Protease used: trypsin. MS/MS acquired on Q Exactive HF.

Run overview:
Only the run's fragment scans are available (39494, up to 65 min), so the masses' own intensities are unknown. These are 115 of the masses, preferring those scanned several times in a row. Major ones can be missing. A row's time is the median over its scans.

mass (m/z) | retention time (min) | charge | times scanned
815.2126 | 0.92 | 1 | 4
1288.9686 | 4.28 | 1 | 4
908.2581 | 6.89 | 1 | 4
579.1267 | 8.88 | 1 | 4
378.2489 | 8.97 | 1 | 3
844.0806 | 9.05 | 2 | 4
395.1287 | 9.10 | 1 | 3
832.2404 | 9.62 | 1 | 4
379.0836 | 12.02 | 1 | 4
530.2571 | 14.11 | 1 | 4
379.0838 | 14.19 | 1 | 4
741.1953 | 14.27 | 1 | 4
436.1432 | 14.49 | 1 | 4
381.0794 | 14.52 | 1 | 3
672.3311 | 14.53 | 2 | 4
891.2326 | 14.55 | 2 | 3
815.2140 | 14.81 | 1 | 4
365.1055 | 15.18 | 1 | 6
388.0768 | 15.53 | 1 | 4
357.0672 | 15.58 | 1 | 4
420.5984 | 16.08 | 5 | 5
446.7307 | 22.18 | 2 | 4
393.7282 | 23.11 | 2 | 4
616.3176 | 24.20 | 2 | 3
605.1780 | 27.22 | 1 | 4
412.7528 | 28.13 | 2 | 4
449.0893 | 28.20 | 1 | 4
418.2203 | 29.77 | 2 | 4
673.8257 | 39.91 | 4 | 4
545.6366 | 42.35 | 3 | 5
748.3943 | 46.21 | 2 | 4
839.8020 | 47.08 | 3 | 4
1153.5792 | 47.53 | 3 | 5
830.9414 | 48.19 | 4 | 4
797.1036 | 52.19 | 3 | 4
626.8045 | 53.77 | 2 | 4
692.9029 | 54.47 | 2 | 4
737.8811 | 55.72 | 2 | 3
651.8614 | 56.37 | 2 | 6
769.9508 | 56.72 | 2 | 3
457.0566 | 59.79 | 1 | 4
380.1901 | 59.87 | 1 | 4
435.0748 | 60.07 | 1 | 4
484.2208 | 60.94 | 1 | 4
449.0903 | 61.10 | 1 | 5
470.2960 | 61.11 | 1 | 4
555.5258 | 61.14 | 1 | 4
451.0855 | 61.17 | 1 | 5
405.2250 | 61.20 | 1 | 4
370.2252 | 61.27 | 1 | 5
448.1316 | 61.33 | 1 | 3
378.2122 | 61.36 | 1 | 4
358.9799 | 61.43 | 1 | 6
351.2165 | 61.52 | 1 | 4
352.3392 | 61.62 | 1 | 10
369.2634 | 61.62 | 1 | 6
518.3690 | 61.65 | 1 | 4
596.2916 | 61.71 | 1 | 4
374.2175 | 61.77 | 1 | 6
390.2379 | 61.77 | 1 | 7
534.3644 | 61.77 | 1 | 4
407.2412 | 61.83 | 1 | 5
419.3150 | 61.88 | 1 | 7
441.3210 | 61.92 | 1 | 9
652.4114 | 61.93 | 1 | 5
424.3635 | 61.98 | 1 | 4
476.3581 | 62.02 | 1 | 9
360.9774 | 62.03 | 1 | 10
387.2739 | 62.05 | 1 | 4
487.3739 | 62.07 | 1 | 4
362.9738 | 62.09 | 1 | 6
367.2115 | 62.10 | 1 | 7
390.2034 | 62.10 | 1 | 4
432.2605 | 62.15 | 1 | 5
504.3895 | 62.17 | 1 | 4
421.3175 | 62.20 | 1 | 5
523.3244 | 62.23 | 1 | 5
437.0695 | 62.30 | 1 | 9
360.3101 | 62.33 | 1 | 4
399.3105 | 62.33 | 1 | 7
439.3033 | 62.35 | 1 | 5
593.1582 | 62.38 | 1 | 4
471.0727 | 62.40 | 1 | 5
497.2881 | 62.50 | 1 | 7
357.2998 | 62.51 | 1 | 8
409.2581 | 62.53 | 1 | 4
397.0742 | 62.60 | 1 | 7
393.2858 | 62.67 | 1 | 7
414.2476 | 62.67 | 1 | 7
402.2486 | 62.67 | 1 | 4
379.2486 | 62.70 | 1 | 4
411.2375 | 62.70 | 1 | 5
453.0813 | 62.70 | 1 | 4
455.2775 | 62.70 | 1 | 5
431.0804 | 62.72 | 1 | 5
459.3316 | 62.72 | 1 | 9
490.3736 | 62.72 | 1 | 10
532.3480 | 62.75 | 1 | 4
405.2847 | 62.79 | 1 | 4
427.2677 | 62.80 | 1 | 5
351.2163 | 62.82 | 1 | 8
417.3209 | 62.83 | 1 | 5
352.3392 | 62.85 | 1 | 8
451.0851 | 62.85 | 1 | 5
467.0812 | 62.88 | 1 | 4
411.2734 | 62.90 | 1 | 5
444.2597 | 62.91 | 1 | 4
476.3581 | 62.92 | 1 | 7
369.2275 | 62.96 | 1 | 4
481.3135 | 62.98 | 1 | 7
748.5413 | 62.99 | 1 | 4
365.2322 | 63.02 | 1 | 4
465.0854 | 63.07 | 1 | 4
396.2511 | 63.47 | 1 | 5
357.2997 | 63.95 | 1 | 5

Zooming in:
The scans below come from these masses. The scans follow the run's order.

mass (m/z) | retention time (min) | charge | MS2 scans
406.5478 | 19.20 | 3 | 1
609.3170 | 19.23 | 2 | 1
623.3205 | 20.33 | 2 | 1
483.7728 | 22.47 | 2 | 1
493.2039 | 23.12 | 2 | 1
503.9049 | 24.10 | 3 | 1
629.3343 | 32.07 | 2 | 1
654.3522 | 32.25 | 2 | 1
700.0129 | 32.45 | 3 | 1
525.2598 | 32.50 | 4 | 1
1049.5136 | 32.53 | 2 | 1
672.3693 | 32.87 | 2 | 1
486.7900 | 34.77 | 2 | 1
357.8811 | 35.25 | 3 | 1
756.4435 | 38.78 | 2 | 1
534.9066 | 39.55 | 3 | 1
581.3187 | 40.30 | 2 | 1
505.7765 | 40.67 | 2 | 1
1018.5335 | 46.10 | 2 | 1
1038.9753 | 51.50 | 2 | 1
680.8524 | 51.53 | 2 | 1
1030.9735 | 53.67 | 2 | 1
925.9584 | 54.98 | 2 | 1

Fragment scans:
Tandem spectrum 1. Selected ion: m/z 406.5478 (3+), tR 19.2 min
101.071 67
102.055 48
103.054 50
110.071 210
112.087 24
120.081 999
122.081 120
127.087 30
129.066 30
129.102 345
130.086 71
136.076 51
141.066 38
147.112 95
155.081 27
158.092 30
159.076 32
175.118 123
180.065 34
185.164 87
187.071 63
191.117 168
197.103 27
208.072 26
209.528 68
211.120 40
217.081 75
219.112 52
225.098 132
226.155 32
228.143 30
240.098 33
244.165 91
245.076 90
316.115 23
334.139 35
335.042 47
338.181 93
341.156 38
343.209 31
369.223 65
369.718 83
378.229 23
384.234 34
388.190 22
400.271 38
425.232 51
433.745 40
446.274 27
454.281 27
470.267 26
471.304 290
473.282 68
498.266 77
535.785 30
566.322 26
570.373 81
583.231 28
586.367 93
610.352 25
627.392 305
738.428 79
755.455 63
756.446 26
Peak assignments:
120.081  F immonium
129.102  y_1-H2O
627.392  y_6
471.304  y_4
191.117  a_2
147.112  y_1
244.165  y_2
245.076  int DE
369.718  y_7-NH3++
570.373  y_5
738.428  y_7-NH3
217.081  int DE-CO
130.086  y_1-NH3
101.071  Q immonium
187.071  int AD
755.455  y_7
219.112  b_2
102.055  E immonium
433.745  y_8-H2O++
400.271  y_3
334.139  b_3
384.234  int GVAR
226.155  y_2-H2O
159.076  int AD-CO
228.143  int AR
535.785  y_10++
454.281  y_4-NH3
112.087  R-NH3 immonium
316.115  int ADE
378.229  y_7++
Matches:
1) FADEQGVARPK	0.99

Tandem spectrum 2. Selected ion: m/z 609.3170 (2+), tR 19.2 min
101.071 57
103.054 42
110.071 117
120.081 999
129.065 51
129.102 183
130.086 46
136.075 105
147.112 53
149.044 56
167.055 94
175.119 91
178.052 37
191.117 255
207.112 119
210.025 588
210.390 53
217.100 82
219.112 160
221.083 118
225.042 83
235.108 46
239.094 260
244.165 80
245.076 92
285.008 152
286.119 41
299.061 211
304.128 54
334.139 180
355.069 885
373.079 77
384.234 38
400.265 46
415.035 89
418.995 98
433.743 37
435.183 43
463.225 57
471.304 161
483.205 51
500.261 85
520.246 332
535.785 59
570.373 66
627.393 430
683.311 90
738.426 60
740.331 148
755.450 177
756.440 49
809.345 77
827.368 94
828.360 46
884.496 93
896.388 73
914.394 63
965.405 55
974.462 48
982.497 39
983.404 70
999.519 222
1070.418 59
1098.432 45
The same neutral mass as scan 1, at another charge and at about the same time. Shared peaks include that scan's y_1, y_2, y_3, y_4, y_5, y_6, y_7 and y_10++.
Peak assignments:
120.081  F immonium
627.393  y_6
191.117  a_2
999.519  y_9
129.102  y_1-H2O
334.139  b_3
755.450  y_7
471.304  y_4
219.112  b_2
884.496  y_8
500.261  y_9++
244.165  y_2
570.373  y_5
738.426  y_7-NH3
535.785  y_10++
101.071  Q immonium
147.112  y_1
974.462  b_9
400.265  y_3
130.086  y_1-NH3
982.497  y_9-NH3
384.234  int GVAR
433.743  y_8-H2O++
Matches:
1) FADEQGVARPK	0.99

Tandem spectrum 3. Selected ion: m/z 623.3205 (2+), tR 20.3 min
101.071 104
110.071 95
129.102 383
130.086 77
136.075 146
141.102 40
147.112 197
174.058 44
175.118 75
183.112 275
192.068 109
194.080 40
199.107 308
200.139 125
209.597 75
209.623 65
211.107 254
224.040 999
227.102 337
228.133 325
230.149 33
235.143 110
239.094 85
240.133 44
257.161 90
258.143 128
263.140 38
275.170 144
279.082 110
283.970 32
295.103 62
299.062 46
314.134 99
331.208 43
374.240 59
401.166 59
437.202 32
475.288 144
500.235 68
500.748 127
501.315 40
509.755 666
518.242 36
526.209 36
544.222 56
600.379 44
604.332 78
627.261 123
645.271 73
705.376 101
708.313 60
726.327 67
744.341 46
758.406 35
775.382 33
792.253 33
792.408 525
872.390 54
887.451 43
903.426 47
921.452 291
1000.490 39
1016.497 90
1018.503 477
Peak assignments:
509.755  y_9++
792.408  y_7
1018.503  y_9
129.102  y_1-H2O
227.102  int PE
228.133  b_2
199.107  int PE-CO
921.452  y_8
211.107  b_2-NH3
147.112  y_1
475.288  y_4
275.170  y_2
258.143  y_2-NH3
500.748  y_9-H2O++
200.139  a_2
101.071  Q immonium
705.376  y_6
314.134  int PES
257.161  y_2-H2O
604.332  y_5
130.086  y_1-NH3
645.271  int PESTET
374.240  y_3
544.222  int PESTE
872.390  b_8
1000.490  y_9-H2O
775.382  y_7-NH3
437.202  b_4-NH3
Matches:
1) LNPESTETVQK	0.99

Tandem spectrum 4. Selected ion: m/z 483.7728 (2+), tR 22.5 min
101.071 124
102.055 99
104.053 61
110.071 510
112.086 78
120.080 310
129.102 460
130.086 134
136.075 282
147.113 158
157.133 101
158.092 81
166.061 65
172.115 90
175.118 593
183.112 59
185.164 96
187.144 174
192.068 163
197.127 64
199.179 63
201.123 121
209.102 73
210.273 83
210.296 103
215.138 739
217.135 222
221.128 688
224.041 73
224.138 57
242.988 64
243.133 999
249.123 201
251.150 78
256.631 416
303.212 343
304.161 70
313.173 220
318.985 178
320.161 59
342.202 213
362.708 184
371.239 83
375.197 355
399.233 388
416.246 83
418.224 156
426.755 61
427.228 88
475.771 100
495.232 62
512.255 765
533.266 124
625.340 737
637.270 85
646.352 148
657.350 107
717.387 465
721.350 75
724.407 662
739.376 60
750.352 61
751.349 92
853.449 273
Peak assignments:
243.133  b_2
512.255  y_4
215.138  a_2
625.340  y_5
724.407  y_6
175.118  y_1
110.071  H immonium
256.631  y_4++
375.197  y_3
853.449  y_7
313.173  y_5++
342.202  b_3
362.708  y_6++
418.224  y_7-H2O++
102.055  E immonium
427.228  y_7++
158.092  y_1-NH3
112.086  R-NH3 immonium
251.150  int LH
209.102  int HA
304.161  y_2
495.232  y_4-NH3
Matches:
1) LEVLHAER	0.90
2) IEVLHAER	0.10

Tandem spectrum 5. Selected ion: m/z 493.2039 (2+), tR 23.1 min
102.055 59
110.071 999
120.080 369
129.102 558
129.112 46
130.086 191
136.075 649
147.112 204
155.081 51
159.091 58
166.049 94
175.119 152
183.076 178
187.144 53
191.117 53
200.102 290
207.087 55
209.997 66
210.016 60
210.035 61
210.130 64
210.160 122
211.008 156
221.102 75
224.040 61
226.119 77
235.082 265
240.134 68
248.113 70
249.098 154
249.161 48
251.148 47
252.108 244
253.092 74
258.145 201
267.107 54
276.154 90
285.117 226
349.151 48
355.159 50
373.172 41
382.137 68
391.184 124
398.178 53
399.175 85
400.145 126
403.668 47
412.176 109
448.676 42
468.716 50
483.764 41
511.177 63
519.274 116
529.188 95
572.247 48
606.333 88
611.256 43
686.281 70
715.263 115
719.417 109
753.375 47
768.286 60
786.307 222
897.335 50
Peak assignments:
110.071  H immonium
200.102  b_2
285.117  y_2
786.307  y_6
183.076  b_2-NH3
400.145  y_3
715.263  y_5
529.188  y_4
382.137  y_3-H2O
511.177  y_4-H2O
768.286  y_6-H2O
102.055  E immonium
159.091  W immonium
267.107  y_2-H2O
897.335  y_7-NH3
448.676  y_7-H2O++
Matches:
1) AQAWEDHE	0.85
2) AQAWEEHD	0.05

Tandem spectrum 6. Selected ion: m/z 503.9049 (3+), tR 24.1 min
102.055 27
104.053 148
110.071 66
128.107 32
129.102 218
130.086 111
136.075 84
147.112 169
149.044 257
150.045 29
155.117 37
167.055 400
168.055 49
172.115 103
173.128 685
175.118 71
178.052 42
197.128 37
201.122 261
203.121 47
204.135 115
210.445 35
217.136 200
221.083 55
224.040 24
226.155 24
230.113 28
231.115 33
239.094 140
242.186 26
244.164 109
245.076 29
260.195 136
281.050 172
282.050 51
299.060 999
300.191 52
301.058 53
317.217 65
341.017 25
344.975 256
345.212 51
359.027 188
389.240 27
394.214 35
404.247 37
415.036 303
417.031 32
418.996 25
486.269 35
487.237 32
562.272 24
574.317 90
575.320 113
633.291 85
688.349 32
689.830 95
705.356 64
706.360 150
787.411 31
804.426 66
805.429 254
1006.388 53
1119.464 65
Peak assignments:
129.102  y_1-H2O
217.136  a_2
147.112  y_1
104.053  M immonium
260.195  y_2
130.086  y_1-NH3
689.830  y_12++
633.291  y_11++
389.240  y_3
102.055  E immonium
242.186  y_2-H2O
Matches:
1) MIDRDQSGSMELK	0.90

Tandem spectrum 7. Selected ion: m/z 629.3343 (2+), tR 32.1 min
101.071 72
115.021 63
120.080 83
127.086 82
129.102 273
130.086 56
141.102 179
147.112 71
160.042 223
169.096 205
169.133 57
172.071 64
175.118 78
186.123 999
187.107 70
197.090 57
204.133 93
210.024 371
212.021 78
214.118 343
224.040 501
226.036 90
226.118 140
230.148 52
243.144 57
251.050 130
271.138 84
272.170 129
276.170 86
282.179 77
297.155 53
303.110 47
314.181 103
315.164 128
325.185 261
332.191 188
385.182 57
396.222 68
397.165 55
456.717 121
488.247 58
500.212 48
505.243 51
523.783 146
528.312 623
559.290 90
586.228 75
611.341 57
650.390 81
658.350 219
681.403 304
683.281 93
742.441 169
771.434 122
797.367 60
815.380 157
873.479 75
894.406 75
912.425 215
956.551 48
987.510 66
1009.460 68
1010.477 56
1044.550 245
Peak assignments:
186.123  a_2
528.312  y_5
214.118  b_2
129.102  y_1-H2O
325.185  int PVQ
1044.550  y_10
332.191  y_3
742.441  y_7
315.164  y_3-NH3
314.181  y_3-H2O
204.133  y_2
271.138  b_3
873.479  y_8
101.071  Q immonium
147.112  y_1
187.107  y_2-NH3
197.090  b_2-NH3
385.182  b_4
243.144  a_3
130.086  y_1-NH3
303.110  int GNM
Matches:
1) NVGNMLTPVQGK	0.99

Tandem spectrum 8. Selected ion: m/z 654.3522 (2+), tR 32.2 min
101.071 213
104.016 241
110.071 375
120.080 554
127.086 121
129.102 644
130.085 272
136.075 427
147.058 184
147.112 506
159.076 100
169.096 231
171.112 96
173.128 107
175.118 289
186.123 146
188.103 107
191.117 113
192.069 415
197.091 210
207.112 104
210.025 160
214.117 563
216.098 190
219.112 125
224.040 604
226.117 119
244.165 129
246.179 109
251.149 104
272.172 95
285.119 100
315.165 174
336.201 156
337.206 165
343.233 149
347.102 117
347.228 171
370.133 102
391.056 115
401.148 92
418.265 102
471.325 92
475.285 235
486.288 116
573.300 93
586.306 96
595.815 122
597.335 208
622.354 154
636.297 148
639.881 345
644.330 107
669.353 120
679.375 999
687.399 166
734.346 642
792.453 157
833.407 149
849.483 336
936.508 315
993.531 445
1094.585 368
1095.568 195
Peak assignments:
679.375  y_7
129.102  y_1-H2O
214.117  b_2
120.080  F immonium
147.112  y_1
993.531  y_11
1094.585  y_12
849.483  y_9
936.508  y_10
130.085  y_1-NH3
475.285  y_5
197.091  b_2-NH3
216.098  int NT
315.165  b_3
347.228  y_3
792.453  y_8
622.354  y_6
833.407  b_9
186.123  a_2
595.815  y_13-H2O++
246.179  y_2
188.103  int NT-CO
418.265  y_4
159.076  int TG
171.112  int GI
Matches:
1) VNTGSGIGFGATVK	0.99

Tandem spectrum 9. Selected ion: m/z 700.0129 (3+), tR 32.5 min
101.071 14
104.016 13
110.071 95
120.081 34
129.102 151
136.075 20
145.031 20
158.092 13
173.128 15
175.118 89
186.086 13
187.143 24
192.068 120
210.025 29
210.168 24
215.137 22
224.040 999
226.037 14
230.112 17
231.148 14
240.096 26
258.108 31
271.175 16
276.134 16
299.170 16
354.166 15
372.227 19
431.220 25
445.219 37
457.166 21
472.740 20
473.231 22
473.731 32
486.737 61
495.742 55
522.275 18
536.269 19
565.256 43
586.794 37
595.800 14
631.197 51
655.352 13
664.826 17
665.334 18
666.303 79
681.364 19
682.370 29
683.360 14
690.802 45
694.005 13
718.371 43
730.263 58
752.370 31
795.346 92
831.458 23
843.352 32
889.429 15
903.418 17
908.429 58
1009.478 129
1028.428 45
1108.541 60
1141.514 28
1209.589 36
Peak assignments:
1009.478  y_9
110.071  H immonium
795.346  y_7
175.118  y_1
666.303  y_6
486.737  b_8-H2O++
1108.541  y_10
908.429  y_8
495.742  b_8++
565.256  y_5
586.794  b_10-H2O++
445.219  b_7++
1209.589  y_11
120.081  F immonium
752.370  b_6
136.075  Y immonium
536.269  b_9-H2O++
665.334  y_12-H2O++ 13C
664.826  y_12-H2O++
903.418  y_16-NH3++
889.429  b_7
595.800  b_10++
101.071  Q immonium
158.092  y_1-NH3
694.005  precursor-H2O+++
Matches:
1) KFQYGQHTVTIETGMMAR	0.99

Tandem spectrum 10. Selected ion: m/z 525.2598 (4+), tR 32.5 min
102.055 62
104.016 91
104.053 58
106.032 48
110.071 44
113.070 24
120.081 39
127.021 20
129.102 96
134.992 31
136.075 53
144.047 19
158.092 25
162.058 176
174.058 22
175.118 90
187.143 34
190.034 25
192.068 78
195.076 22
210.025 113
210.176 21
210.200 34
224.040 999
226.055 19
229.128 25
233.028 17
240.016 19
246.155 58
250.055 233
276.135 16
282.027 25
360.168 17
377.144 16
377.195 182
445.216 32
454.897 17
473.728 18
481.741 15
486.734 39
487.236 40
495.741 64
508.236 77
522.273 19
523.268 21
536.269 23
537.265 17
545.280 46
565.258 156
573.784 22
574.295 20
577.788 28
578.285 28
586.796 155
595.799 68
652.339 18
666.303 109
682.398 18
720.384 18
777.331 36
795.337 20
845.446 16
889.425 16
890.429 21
The same neutral mass as scan 9, at another charge and at about the same time. Shared peaks include scan 9's b_7, b_7++, b_8++, b_10++, y_1, y_5, y_6 and y_7.
Peak assignments:
377.195  y_3
565.258  y_5
586.796  b_10-H2O++
666.303  y_6
175.118  y_1
508.236  y_4
595.799  b_10++
495.741  b_8++
102.055  E immonium
246.155  y_2
104.053  M immonium
136.075  Y immonium
545.280  b_9++
110.071  H immonium
487.236  b_8-H2O++ 13C
120.081  F immonium
486.734  b_8-H2O++
777.331  y_7-H2O
445.216  b_7++
229.128  y_2-NH3
158.092  y_1-NH3
536.269  b_9-H2O++
795.337  y_7
652.339  b_11++
360.168  y_3-NH3
889.425  b_7
Matches:
1) KFQYGQHTVTIETGMMAR	0.99

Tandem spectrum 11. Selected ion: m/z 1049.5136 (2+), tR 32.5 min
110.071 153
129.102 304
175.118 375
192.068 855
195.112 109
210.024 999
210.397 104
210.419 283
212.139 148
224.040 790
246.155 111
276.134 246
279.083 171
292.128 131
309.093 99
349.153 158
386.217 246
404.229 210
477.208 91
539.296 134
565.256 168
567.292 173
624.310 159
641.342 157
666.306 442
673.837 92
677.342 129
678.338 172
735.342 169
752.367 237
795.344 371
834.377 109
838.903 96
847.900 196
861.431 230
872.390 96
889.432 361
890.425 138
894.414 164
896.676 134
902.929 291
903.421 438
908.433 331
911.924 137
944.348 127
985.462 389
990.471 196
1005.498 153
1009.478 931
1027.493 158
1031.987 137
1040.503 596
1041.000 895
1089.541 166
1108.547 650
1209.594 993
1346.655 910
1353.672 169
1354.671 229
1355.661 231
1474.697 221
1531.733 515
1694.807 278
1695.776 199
Same neutral mass as scan 10, at another charge and at about the same time. The peaks in common include that scan's b_7, y_1, y_2, y_5, y_6 and y_7.
Peak assignments:
1209.594  y_11
1009.478  y_9
1346.655  y_12
1041.000  precursor-NH3++
1108.547  y_10
1040.503  precursor-H2O++
1531.733  y_14
666.306  y_6
903.421  y_16-NH3++
985.462  y_17++
175.118  y_1
795.344  y_7
889.432  b_7
908.433  y_8
902.929  y_16-H2O++
1694.807  y_15
386.217  b_3-H2O
276.134  int FQ
752.367  b_6
861.431  b_15++
1474.697  y_13
404.229  b_3
847.900  y_15++
990.471  b_8
567.292  b_4
735.342  b_6-NH3
565.256  y_5
1089.541  b_9
624.310  b_5
349.153  int QYG
110.071  H immonium
890.425  y_8-H2O
911.924  y_16++
539.296  a_4
292.128  int QY
246.155  y_2
838.903  y_15-H2O++
872.390  b_7-NH3
673.837  y_12++
477.208  int QYGQ
Matches:
1) KFQYGQHTVTIETGMMAR	0.99

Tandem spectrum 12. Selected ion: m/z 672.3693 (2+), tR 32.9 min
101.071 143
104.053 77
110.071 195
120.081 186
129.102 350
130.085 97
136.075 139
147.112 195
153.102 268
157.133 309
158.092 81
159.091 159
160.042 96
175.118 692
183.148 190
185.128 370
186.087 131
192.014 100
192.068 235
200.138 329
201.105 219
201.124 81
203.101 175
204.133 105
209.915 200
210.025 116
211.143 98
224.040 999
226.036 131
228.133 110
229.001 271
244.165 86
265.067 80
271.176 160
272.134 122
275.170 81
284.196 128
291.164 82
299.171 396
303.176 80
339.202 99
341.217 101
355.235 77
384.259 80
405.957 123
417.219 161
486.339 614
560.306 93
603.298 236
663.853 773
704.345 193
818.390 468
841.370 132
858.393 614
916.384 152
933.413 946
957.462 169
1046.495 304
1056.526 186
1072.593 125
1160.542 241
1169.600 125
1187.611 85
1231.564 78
Peak assignments:
663.853  precursor-NH3++
175.118  y_1
486.339  y_4
858.393  b_7
1056.526  b_9
957.462  b_8
271.176  y_2-NH3
101.071  Q immonium
841.370  b_7-NH3
1072.593  y_9
1169.600  b_10
272.134  b_2
1187.611  y_10
158.092  y_1-NH3
Matches:
1) RDEQTLDVVLR	0.99
Looks chimeric with: LANIDNTWNQR, charge 2, m/z 672.84; its peaks: b_2 185.128, b_3 299.171, y_2 303.176, y_3 417.219, y_4 603.298, y_5 704.345, y_6 818.390, y_7 933.413, y_8 1046.495, y_9 1160.542

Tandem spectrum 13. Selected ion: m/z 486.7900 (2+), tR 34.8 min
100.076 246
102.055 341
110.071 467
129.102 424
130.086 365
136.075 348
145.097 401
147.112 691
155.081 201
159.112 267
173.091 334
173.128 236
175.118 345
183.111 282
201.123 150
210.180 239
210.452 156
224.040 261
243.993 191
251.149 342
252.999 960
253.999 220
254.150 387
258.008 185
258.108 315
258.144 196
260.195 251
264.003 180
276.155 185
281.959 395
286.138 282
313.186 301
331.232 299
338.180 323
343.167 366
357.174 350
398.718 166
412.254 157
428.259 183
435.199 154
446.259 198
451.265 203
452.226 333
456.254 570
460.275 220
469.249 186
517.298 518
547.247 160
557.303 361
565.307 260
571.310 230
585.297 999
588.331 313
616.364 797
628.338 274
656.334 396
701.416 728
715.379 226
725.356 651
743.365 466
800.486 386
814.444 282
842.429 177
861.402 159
Peak assignments:
701.416  y_6
147.112  y_1
129.102  y_1-H2O
145.097  a_2
254.150  b_3-H2O
800.486  y_7
130.086  y_1-NH3
102.055  E immonium
173.091  b_2
588.331  y_5
313.186  int LQA
571.310  y_5-NH3
460.275  y_4
451.265  y_8++
155.081  b_2-H2O
258.144  y_2-H2O
276.155  y_2
412.254  int VLQA
Matches:
1) ATVLQAIEK	0.99
Looks chimeric with: RGEIEASVVADAIK, charge 3, m/z 486.60; its peaks: y_2 260.195, y_3 331.232, y_4 446.259, b_4 456.254, y_5 517.298, b_5 585.297, y_6 616.364, b_6 656.334, b_7 743.365, b_8 842.429

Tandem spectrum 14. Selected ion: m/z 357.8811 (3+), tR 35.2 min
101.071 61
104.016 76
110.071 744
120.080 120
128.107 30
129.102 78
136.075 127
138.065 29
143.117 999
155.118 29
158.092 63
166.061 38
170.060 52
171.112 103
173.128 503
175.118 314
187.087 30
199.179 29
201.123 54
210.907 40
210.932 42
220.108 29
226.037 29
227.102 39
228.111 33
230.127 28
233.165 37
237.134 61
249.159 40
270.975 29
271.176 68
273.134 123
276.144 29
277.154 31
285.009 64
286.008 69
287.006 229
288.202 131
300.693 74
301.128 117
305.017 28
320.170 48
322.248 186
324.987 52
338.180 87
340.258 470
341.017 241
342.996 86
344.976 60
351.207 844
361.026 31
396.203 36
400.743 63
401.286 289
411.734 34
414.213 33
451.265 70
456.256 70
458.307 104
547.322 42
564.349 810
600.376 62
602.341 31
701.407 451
Peak assignments:
143.117  a_2
351.207  y_5++
564.349  y_4
110.071  H immonium
173.128  int TV-CO
701.407  y_5
175.118  y_1
401.286  y_3
288.202  y_2
136.075  Y immonium
273.134  int HY-CO
301.128  int HY
171.112  b_2
338.180  int TVH
451.265  y_7++
271.176  y_2-NH3
158.092  y_1-NH3
400.743  y_6++
237.134  int VH
201.123  int TV
320.170  int TVH-H2O
547.322  y_4-NH3
249.159  int YL-CO
414.213  int HYL
277.154  int YL
Matches:
1) GLTVHYLLR	0.99

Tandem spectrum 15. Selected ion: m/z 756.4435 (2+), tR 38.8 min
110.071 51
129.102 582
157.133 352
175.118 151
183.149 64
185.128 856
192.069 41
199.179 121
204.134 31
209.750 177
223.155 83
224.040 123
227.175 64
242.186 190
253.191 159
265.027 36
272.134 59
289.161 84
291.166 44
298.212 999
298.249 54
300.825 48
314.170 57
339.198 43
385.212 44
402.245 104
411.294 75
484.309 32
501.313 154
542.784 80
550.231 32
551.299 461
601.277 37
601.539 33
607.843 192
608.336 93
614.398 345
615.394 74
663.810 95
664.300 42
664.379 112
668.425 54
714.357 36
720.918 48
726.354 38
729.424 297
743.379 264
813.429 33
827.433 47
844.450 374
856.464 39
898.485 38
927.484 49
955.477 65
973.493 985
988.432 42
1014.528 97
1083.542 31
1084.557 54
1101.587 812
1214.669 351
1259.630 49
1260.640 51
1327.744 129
Peak assignments:
298.212  b_3
973.493  y_8
185.128  b_2
1101.587  y_9
551.299  y_9++
844.450  y_7
157.133  a_2
1214.669  y_10
614.398  y_5
729.424  y_6
607.843  y_10++
242.186  int LK
501.313  y_4
175.118  y_1
1327.744  y_11
199.179  int LL-CO
664.379  y_11++
402.245  y_3
289.161  y_2
542.784  y_9-NH3++
411.294  b_4
955.477  y_8-H2O
227.175  int LL
272.134  y_2-NH3
1084.557  y_9-NH3
720.918  y_12++
898.485  b_8
484.309  int LLKE
Matches:
1) ALLLKEDDIVINR	0.99
Looks chimeric with: VVDALSALPGANQTR, charge 2, m/z 756.41; its peaks: b_3 314.170, y_7 743.379, y_8 856.464, y_10 1014.528

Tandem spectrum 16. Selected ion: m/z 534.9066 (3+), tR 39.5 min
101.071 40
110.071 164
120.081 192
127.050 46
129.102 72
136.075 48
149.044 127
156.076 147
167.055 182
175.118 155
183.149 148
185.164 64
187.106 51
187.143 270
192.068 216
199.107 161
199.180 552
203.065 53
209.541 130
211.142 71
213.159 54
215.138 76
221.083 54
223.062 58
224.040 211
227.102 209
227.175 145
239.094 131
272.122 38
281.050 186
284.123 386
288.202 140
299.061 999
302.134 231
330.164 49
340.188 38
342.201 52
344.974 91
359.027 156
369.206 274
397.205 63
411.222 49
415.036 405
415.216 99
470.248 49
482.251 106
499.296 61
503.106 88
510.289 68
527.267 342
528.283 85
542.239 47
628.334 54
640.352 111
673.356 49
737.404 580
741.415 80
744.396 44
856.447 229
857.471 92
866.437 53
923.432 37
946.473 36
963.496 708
Peak assignments: nothing assigned
Matches: unassigned

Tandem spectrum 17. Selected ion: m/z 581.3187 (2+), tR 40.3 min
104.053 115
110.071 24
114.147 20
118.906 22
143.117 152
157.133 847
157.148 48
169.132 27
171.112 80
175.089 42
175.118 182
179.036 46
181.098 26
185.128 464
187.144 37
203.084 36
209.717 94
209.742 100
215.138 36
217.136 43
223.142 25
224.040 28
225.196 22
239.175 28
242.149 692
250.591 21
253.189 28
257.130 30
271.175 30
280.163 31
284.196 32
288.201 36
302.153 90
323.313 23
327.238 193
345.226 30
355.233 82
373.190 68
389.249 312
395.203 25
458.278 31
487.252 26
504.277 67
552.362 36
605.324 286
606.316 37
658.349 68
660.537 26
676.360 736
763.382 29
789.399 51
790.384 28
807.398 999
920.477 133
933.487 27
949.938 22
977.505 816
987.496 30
Peak assignments:
807.398  y_7
157.133  a_2
977.505  y_9
676.360  y_6
242.149  b_3
185.128  b_2
389.249  y_3
605.324  y_5
327.238  a_4
175.118  y_1
143.117  int LG-CO
920.477  y_8
104.053  M immonium
302.153  int GLM
355.233  b_4
171.112  int LG
373.190  int GLMA
658.349  b_7
504.277  y_4
175.089  int MA-CO
187.144  int TL-CO
203.084  int MA
215.138  int TL
288.201  y_2
284.196  int LGL
271.175  y_2-NH3
487.252  y_4-NH3
395.203  y_7-H2O++
Matches:
1) ALGLMATDTLR	0.99

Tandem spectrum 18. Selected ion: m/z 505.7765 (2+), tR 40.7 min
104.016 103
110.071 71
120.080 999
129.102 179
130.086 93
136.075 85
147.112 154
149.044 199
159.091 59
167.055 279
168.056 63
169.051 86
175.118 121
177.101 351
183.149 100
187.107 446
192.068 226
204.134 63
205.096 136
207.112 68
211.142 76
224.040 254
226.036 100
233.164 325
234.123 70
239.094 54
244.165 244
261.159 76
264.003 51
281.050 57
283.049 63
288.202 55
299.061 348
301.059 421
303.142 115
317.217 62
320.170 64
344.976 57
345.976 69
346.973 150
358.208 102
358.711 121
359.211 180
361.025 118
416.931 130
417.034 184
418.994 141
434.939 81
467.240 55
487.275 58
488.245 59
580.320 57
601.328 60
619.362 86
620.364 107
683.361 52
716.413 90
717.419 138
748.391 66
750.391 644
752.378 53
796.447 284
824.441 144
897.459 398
Peak assignments:
120.080  F immonium
750.391  y_6
187.107  y_2
897.459  y_7
233.164  a_2
796.447  a_6
824.441  b_6
136.075  Y immonium
261.159  b_2
580.320  b_4
467.240  int FYR
Matches:
1) IFYRPFPA	0.95

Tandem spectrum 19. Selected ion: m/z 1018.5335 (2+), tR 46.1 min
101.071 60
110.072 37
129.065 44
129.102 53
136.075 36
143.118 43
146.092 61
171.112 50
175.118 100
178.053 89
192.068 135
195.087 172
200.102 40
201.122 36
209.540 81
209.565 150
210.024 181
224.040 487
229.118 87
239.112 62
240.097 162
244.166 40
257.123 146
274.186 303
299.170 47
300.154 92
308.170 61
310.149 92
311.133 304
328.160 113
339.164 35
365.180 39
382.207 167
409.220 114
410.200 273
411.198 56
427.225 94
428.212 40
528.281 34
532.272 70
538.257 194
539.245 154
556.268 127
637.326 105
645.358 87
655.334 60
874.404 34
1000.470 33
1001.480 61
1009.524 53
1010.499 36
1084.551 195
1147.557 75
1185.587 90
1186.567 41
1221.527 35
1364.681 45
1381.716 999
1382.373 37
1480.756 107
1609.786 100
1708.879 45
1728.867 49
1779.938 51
Peak assignments:
1381.716  y_12
311.133  b_3-NH3
274.186  y_2
410.200  b_4-NH3
1084.551  y_9
538.257  b_5-H2O
240.097  b_2-NH3
539.245  b_5-NH3
257.123  b_2
556.268  b_5
409.220  b_4-H2O
328.160  b_3
1480.756  y_13
637.326  b_6-H2O
175.118  y_1
427.225  b_4
310.149  b_3-H2O
300.154  int AVE
1185.587  y_10
229.118  int VE
239.112  b_2-H2O
655.334  b_6
101.071  a_1
1009.524  precursor-H2O++
1779.938  y_16
171.112  int AV
299.170  int QAV
1708.879  y_15
1364.681  y_12-NH3
143.118  int AV-CO
200.102  int QA
428.212  int QAVE
201.122  int VT
874.404  y_7
Matches:
1) QQAVEVPVTPINQWGDVR	0.99

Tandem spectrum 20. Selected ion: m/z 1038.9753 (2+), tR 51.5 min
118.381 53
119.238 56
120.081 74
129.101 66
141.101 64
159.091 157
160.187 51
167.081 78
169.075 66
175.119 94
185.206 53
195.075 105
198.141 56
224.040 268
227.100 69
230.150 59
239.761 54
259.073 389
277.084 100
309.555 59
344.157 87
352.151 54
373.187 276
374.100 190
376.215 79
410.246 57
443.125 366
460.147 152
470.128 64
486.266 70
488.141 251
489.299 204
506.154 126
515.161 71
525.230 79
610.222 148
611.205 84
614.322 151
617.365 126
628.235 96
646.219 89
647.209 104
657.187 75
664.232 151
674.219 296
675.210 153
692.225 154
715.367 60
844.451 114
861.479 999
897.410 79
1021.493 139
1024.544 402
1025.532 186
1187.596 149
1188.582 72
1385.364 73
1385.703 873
Peak assignments:
861.479  y_7
1385.703  y_11
1024.544  y_8
259.073  b_2-H2O
674.219  b_5-H2O
373.187  int PFQ
488.141  b_4-H2O
489.299  y_4
374.100  b_3-H2O
159.091  W immonium
692.225  b_5
675.210  b_5-NH3
614.322  int PFQLQ
664.232  a_5
1187.596  y_9
506.154  b_4
617.365  y_5
844.451  y_7-NH3
277.084  b_2
628.235  b_5-CH4SO
525.230  int PTYY
376.215  y_3
120.081  F immonium
486.266  int PFQL
129.101  y_1-H2O
230.150  y_2-H2O
Matches:
1) EM(+15.99)DNWPTYYPFQLQTK	0.99

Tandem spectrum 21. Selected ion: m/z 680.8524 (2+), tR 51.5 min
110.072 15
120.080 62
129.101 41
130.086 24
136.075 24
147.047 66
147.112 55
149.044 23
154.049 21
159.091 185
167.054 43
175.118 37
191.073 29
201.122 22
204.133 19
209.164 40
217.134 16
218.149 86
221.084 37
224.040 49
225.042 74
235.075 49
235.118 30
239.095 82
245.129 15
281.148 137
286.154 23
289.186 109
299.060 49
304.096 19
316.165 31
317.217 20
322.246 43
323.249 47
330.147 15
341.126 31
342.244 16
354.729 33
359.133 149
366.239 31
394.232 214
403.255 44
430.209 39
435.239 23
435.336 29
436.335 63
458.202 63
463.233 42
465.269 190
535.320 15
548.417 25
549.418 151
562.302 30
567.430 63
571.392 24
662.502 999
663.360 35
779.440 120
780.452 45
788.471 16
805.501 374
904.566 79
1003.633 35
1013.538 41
Peak assignments:
779.440  y_7
218.149  y_2
120.080  F immonium
147.112  y_1
129.101  y_1-H2O
1013.538  y_9
130.086  y_1-NH3
201.122  b_2
317.217  y_3
330.147  b_3-H2O
535.320  y_5
Matches:
1) ISM(+15.99)SFPFAFVAK	0.90
Looks chimeric with: GDWVVPHLLGLR, charge 2, m/z 681.39; its peaks: y_1 175.118, b_3 359.133, b_4 458.202, y_5 571.392, y_7 805.501, y_8 904.566, y_9 1003.633

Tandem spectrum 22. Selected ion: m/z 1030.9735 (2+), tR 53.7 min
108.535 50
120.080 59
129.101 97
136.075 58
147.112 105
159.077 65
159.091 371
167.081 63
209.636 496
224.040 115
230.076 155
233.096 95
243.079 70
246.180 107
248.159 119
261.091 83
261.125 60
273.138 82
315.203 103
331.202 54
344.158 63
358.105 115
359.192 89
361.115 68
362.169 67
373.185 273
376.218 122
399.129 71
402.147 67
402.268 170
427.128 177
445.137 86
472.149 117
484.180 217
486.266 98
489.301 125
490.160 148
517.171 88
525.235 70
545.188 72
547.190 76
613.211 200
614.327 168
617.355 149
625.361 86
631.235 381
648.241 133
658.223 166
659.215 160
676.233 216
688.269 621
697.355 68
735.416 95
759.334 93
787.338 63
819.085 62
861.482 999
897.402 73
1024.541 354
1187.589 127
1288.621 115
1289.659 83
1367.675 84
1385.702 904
Against scan 20, this peptide measures about 16.00 Da lighter. Recurring here: that scan's y_3, y_4, y_5, y_7, y_8, y_9 and y_11. Moved by the same mass: that scan's b_4 to 490.160, b_5 to 676.233.
Peak assignments:
861.482  y_7
1385.702  y_11
159.091  W immonium
1024.541  y_8
373.185  int PFQ
676.233  b_5
614.327  int PFQLQ
658.223  b_5-H2O
659.215  b_5-NH3
230.076  int DN
617.355  y_5
490.160  b_4
648.241  a_5
1187.589  y_9
489.301  y_4
376.218  y_3
248.159  y_2
472.149  b_4-H2O
358.105  b_3-H2O
147.112  y_1
486.266  int PFQL
129.101  y_1-H2O
233.096  a_2
359.192  y_3-NH3
1367.675  y_11-H2O
261.091  b_2
547.190  int MDNW
243.079  b_2-H2O
525.235  int PTYY
361.115  int MDN
362.169  int PTY
344.158  int PTY-H2O
120.080  F immonium
136.075  Y immonium
Matches:
1) EMDNWPTYYPFQLQTK	0.99

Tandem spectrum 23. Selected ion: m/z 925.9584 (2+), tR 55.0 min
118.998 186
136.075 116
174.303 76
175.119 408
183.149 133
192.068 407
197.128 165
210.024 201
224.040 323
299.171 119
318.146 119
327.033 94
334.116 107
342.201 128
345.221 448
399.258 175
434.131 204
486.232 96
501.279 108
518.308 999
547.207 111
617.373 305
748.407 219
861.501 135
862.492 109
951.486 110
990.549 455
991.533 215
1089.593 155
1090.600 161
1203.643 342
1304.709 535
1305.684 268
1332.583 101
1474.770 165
Peak assignments:
518.308  y_4
1304.709  y_11
990.549  y_8
175.119  y_1
1203.643  y_10
617.373  y_5
748.407  y_6
434.131  b_4
197.128  int VP
1090.600  y_9 13C
1089.593  y_9
861.501  y_7
342.201  int VEI
318.146  int M(+15.99)GL
501.279  y_4-NH3
Matches:
1) NDM(+15.99)GLTNVEIMVPFVR	0.99

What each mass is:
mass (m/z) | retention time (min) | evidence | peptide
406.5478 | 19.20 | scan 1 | FADEQGVARPK
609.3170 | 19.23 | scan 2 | FADEQGVARPK
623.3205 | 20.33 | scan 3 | LNPESTETVQK
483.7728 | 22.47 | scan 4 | LEVLHAER
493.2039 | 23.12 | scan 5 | AQAWEDHE
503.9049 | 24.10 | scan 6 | MIDRDQSGSMELK
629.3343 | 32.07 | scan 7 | NVGNMLTPVQGK
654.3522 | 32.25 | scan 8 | VNTGSGIGFGATVK
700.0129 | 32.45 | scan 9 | KFQYGQHTVTIETGMMAR
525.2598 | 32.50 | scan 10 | KFQYGQHTVTIETGMMAR
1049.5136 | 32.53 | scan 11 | KFQYGQHTVTIETGMMAR
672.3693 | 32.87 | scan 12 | RDEQTLDVVLR
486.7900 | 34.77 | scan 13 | ATVLQAIEK
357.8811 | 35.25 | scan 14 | GLTVHYLLR
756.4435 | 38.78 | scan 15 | ALLLKEDDIVINR
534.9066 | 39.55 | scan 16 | unknown
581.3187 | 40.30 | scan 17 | ALGLMATDTLR
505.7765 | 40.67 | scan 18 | IFYRPFPA
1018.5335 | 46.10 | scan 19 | QQAVEVPVTPINQWGDVR
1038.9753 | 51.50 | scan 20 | EM(+15.99)DNWPTYYPFQLQTK
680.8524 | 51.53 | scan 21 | ISM(+15.99)SFPFAFVAK
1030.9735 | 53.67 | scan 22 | EMDNWPTYYPFQLQTK
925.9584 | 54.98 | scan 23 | NDM(+15.99)GLTNVEIMVPFVR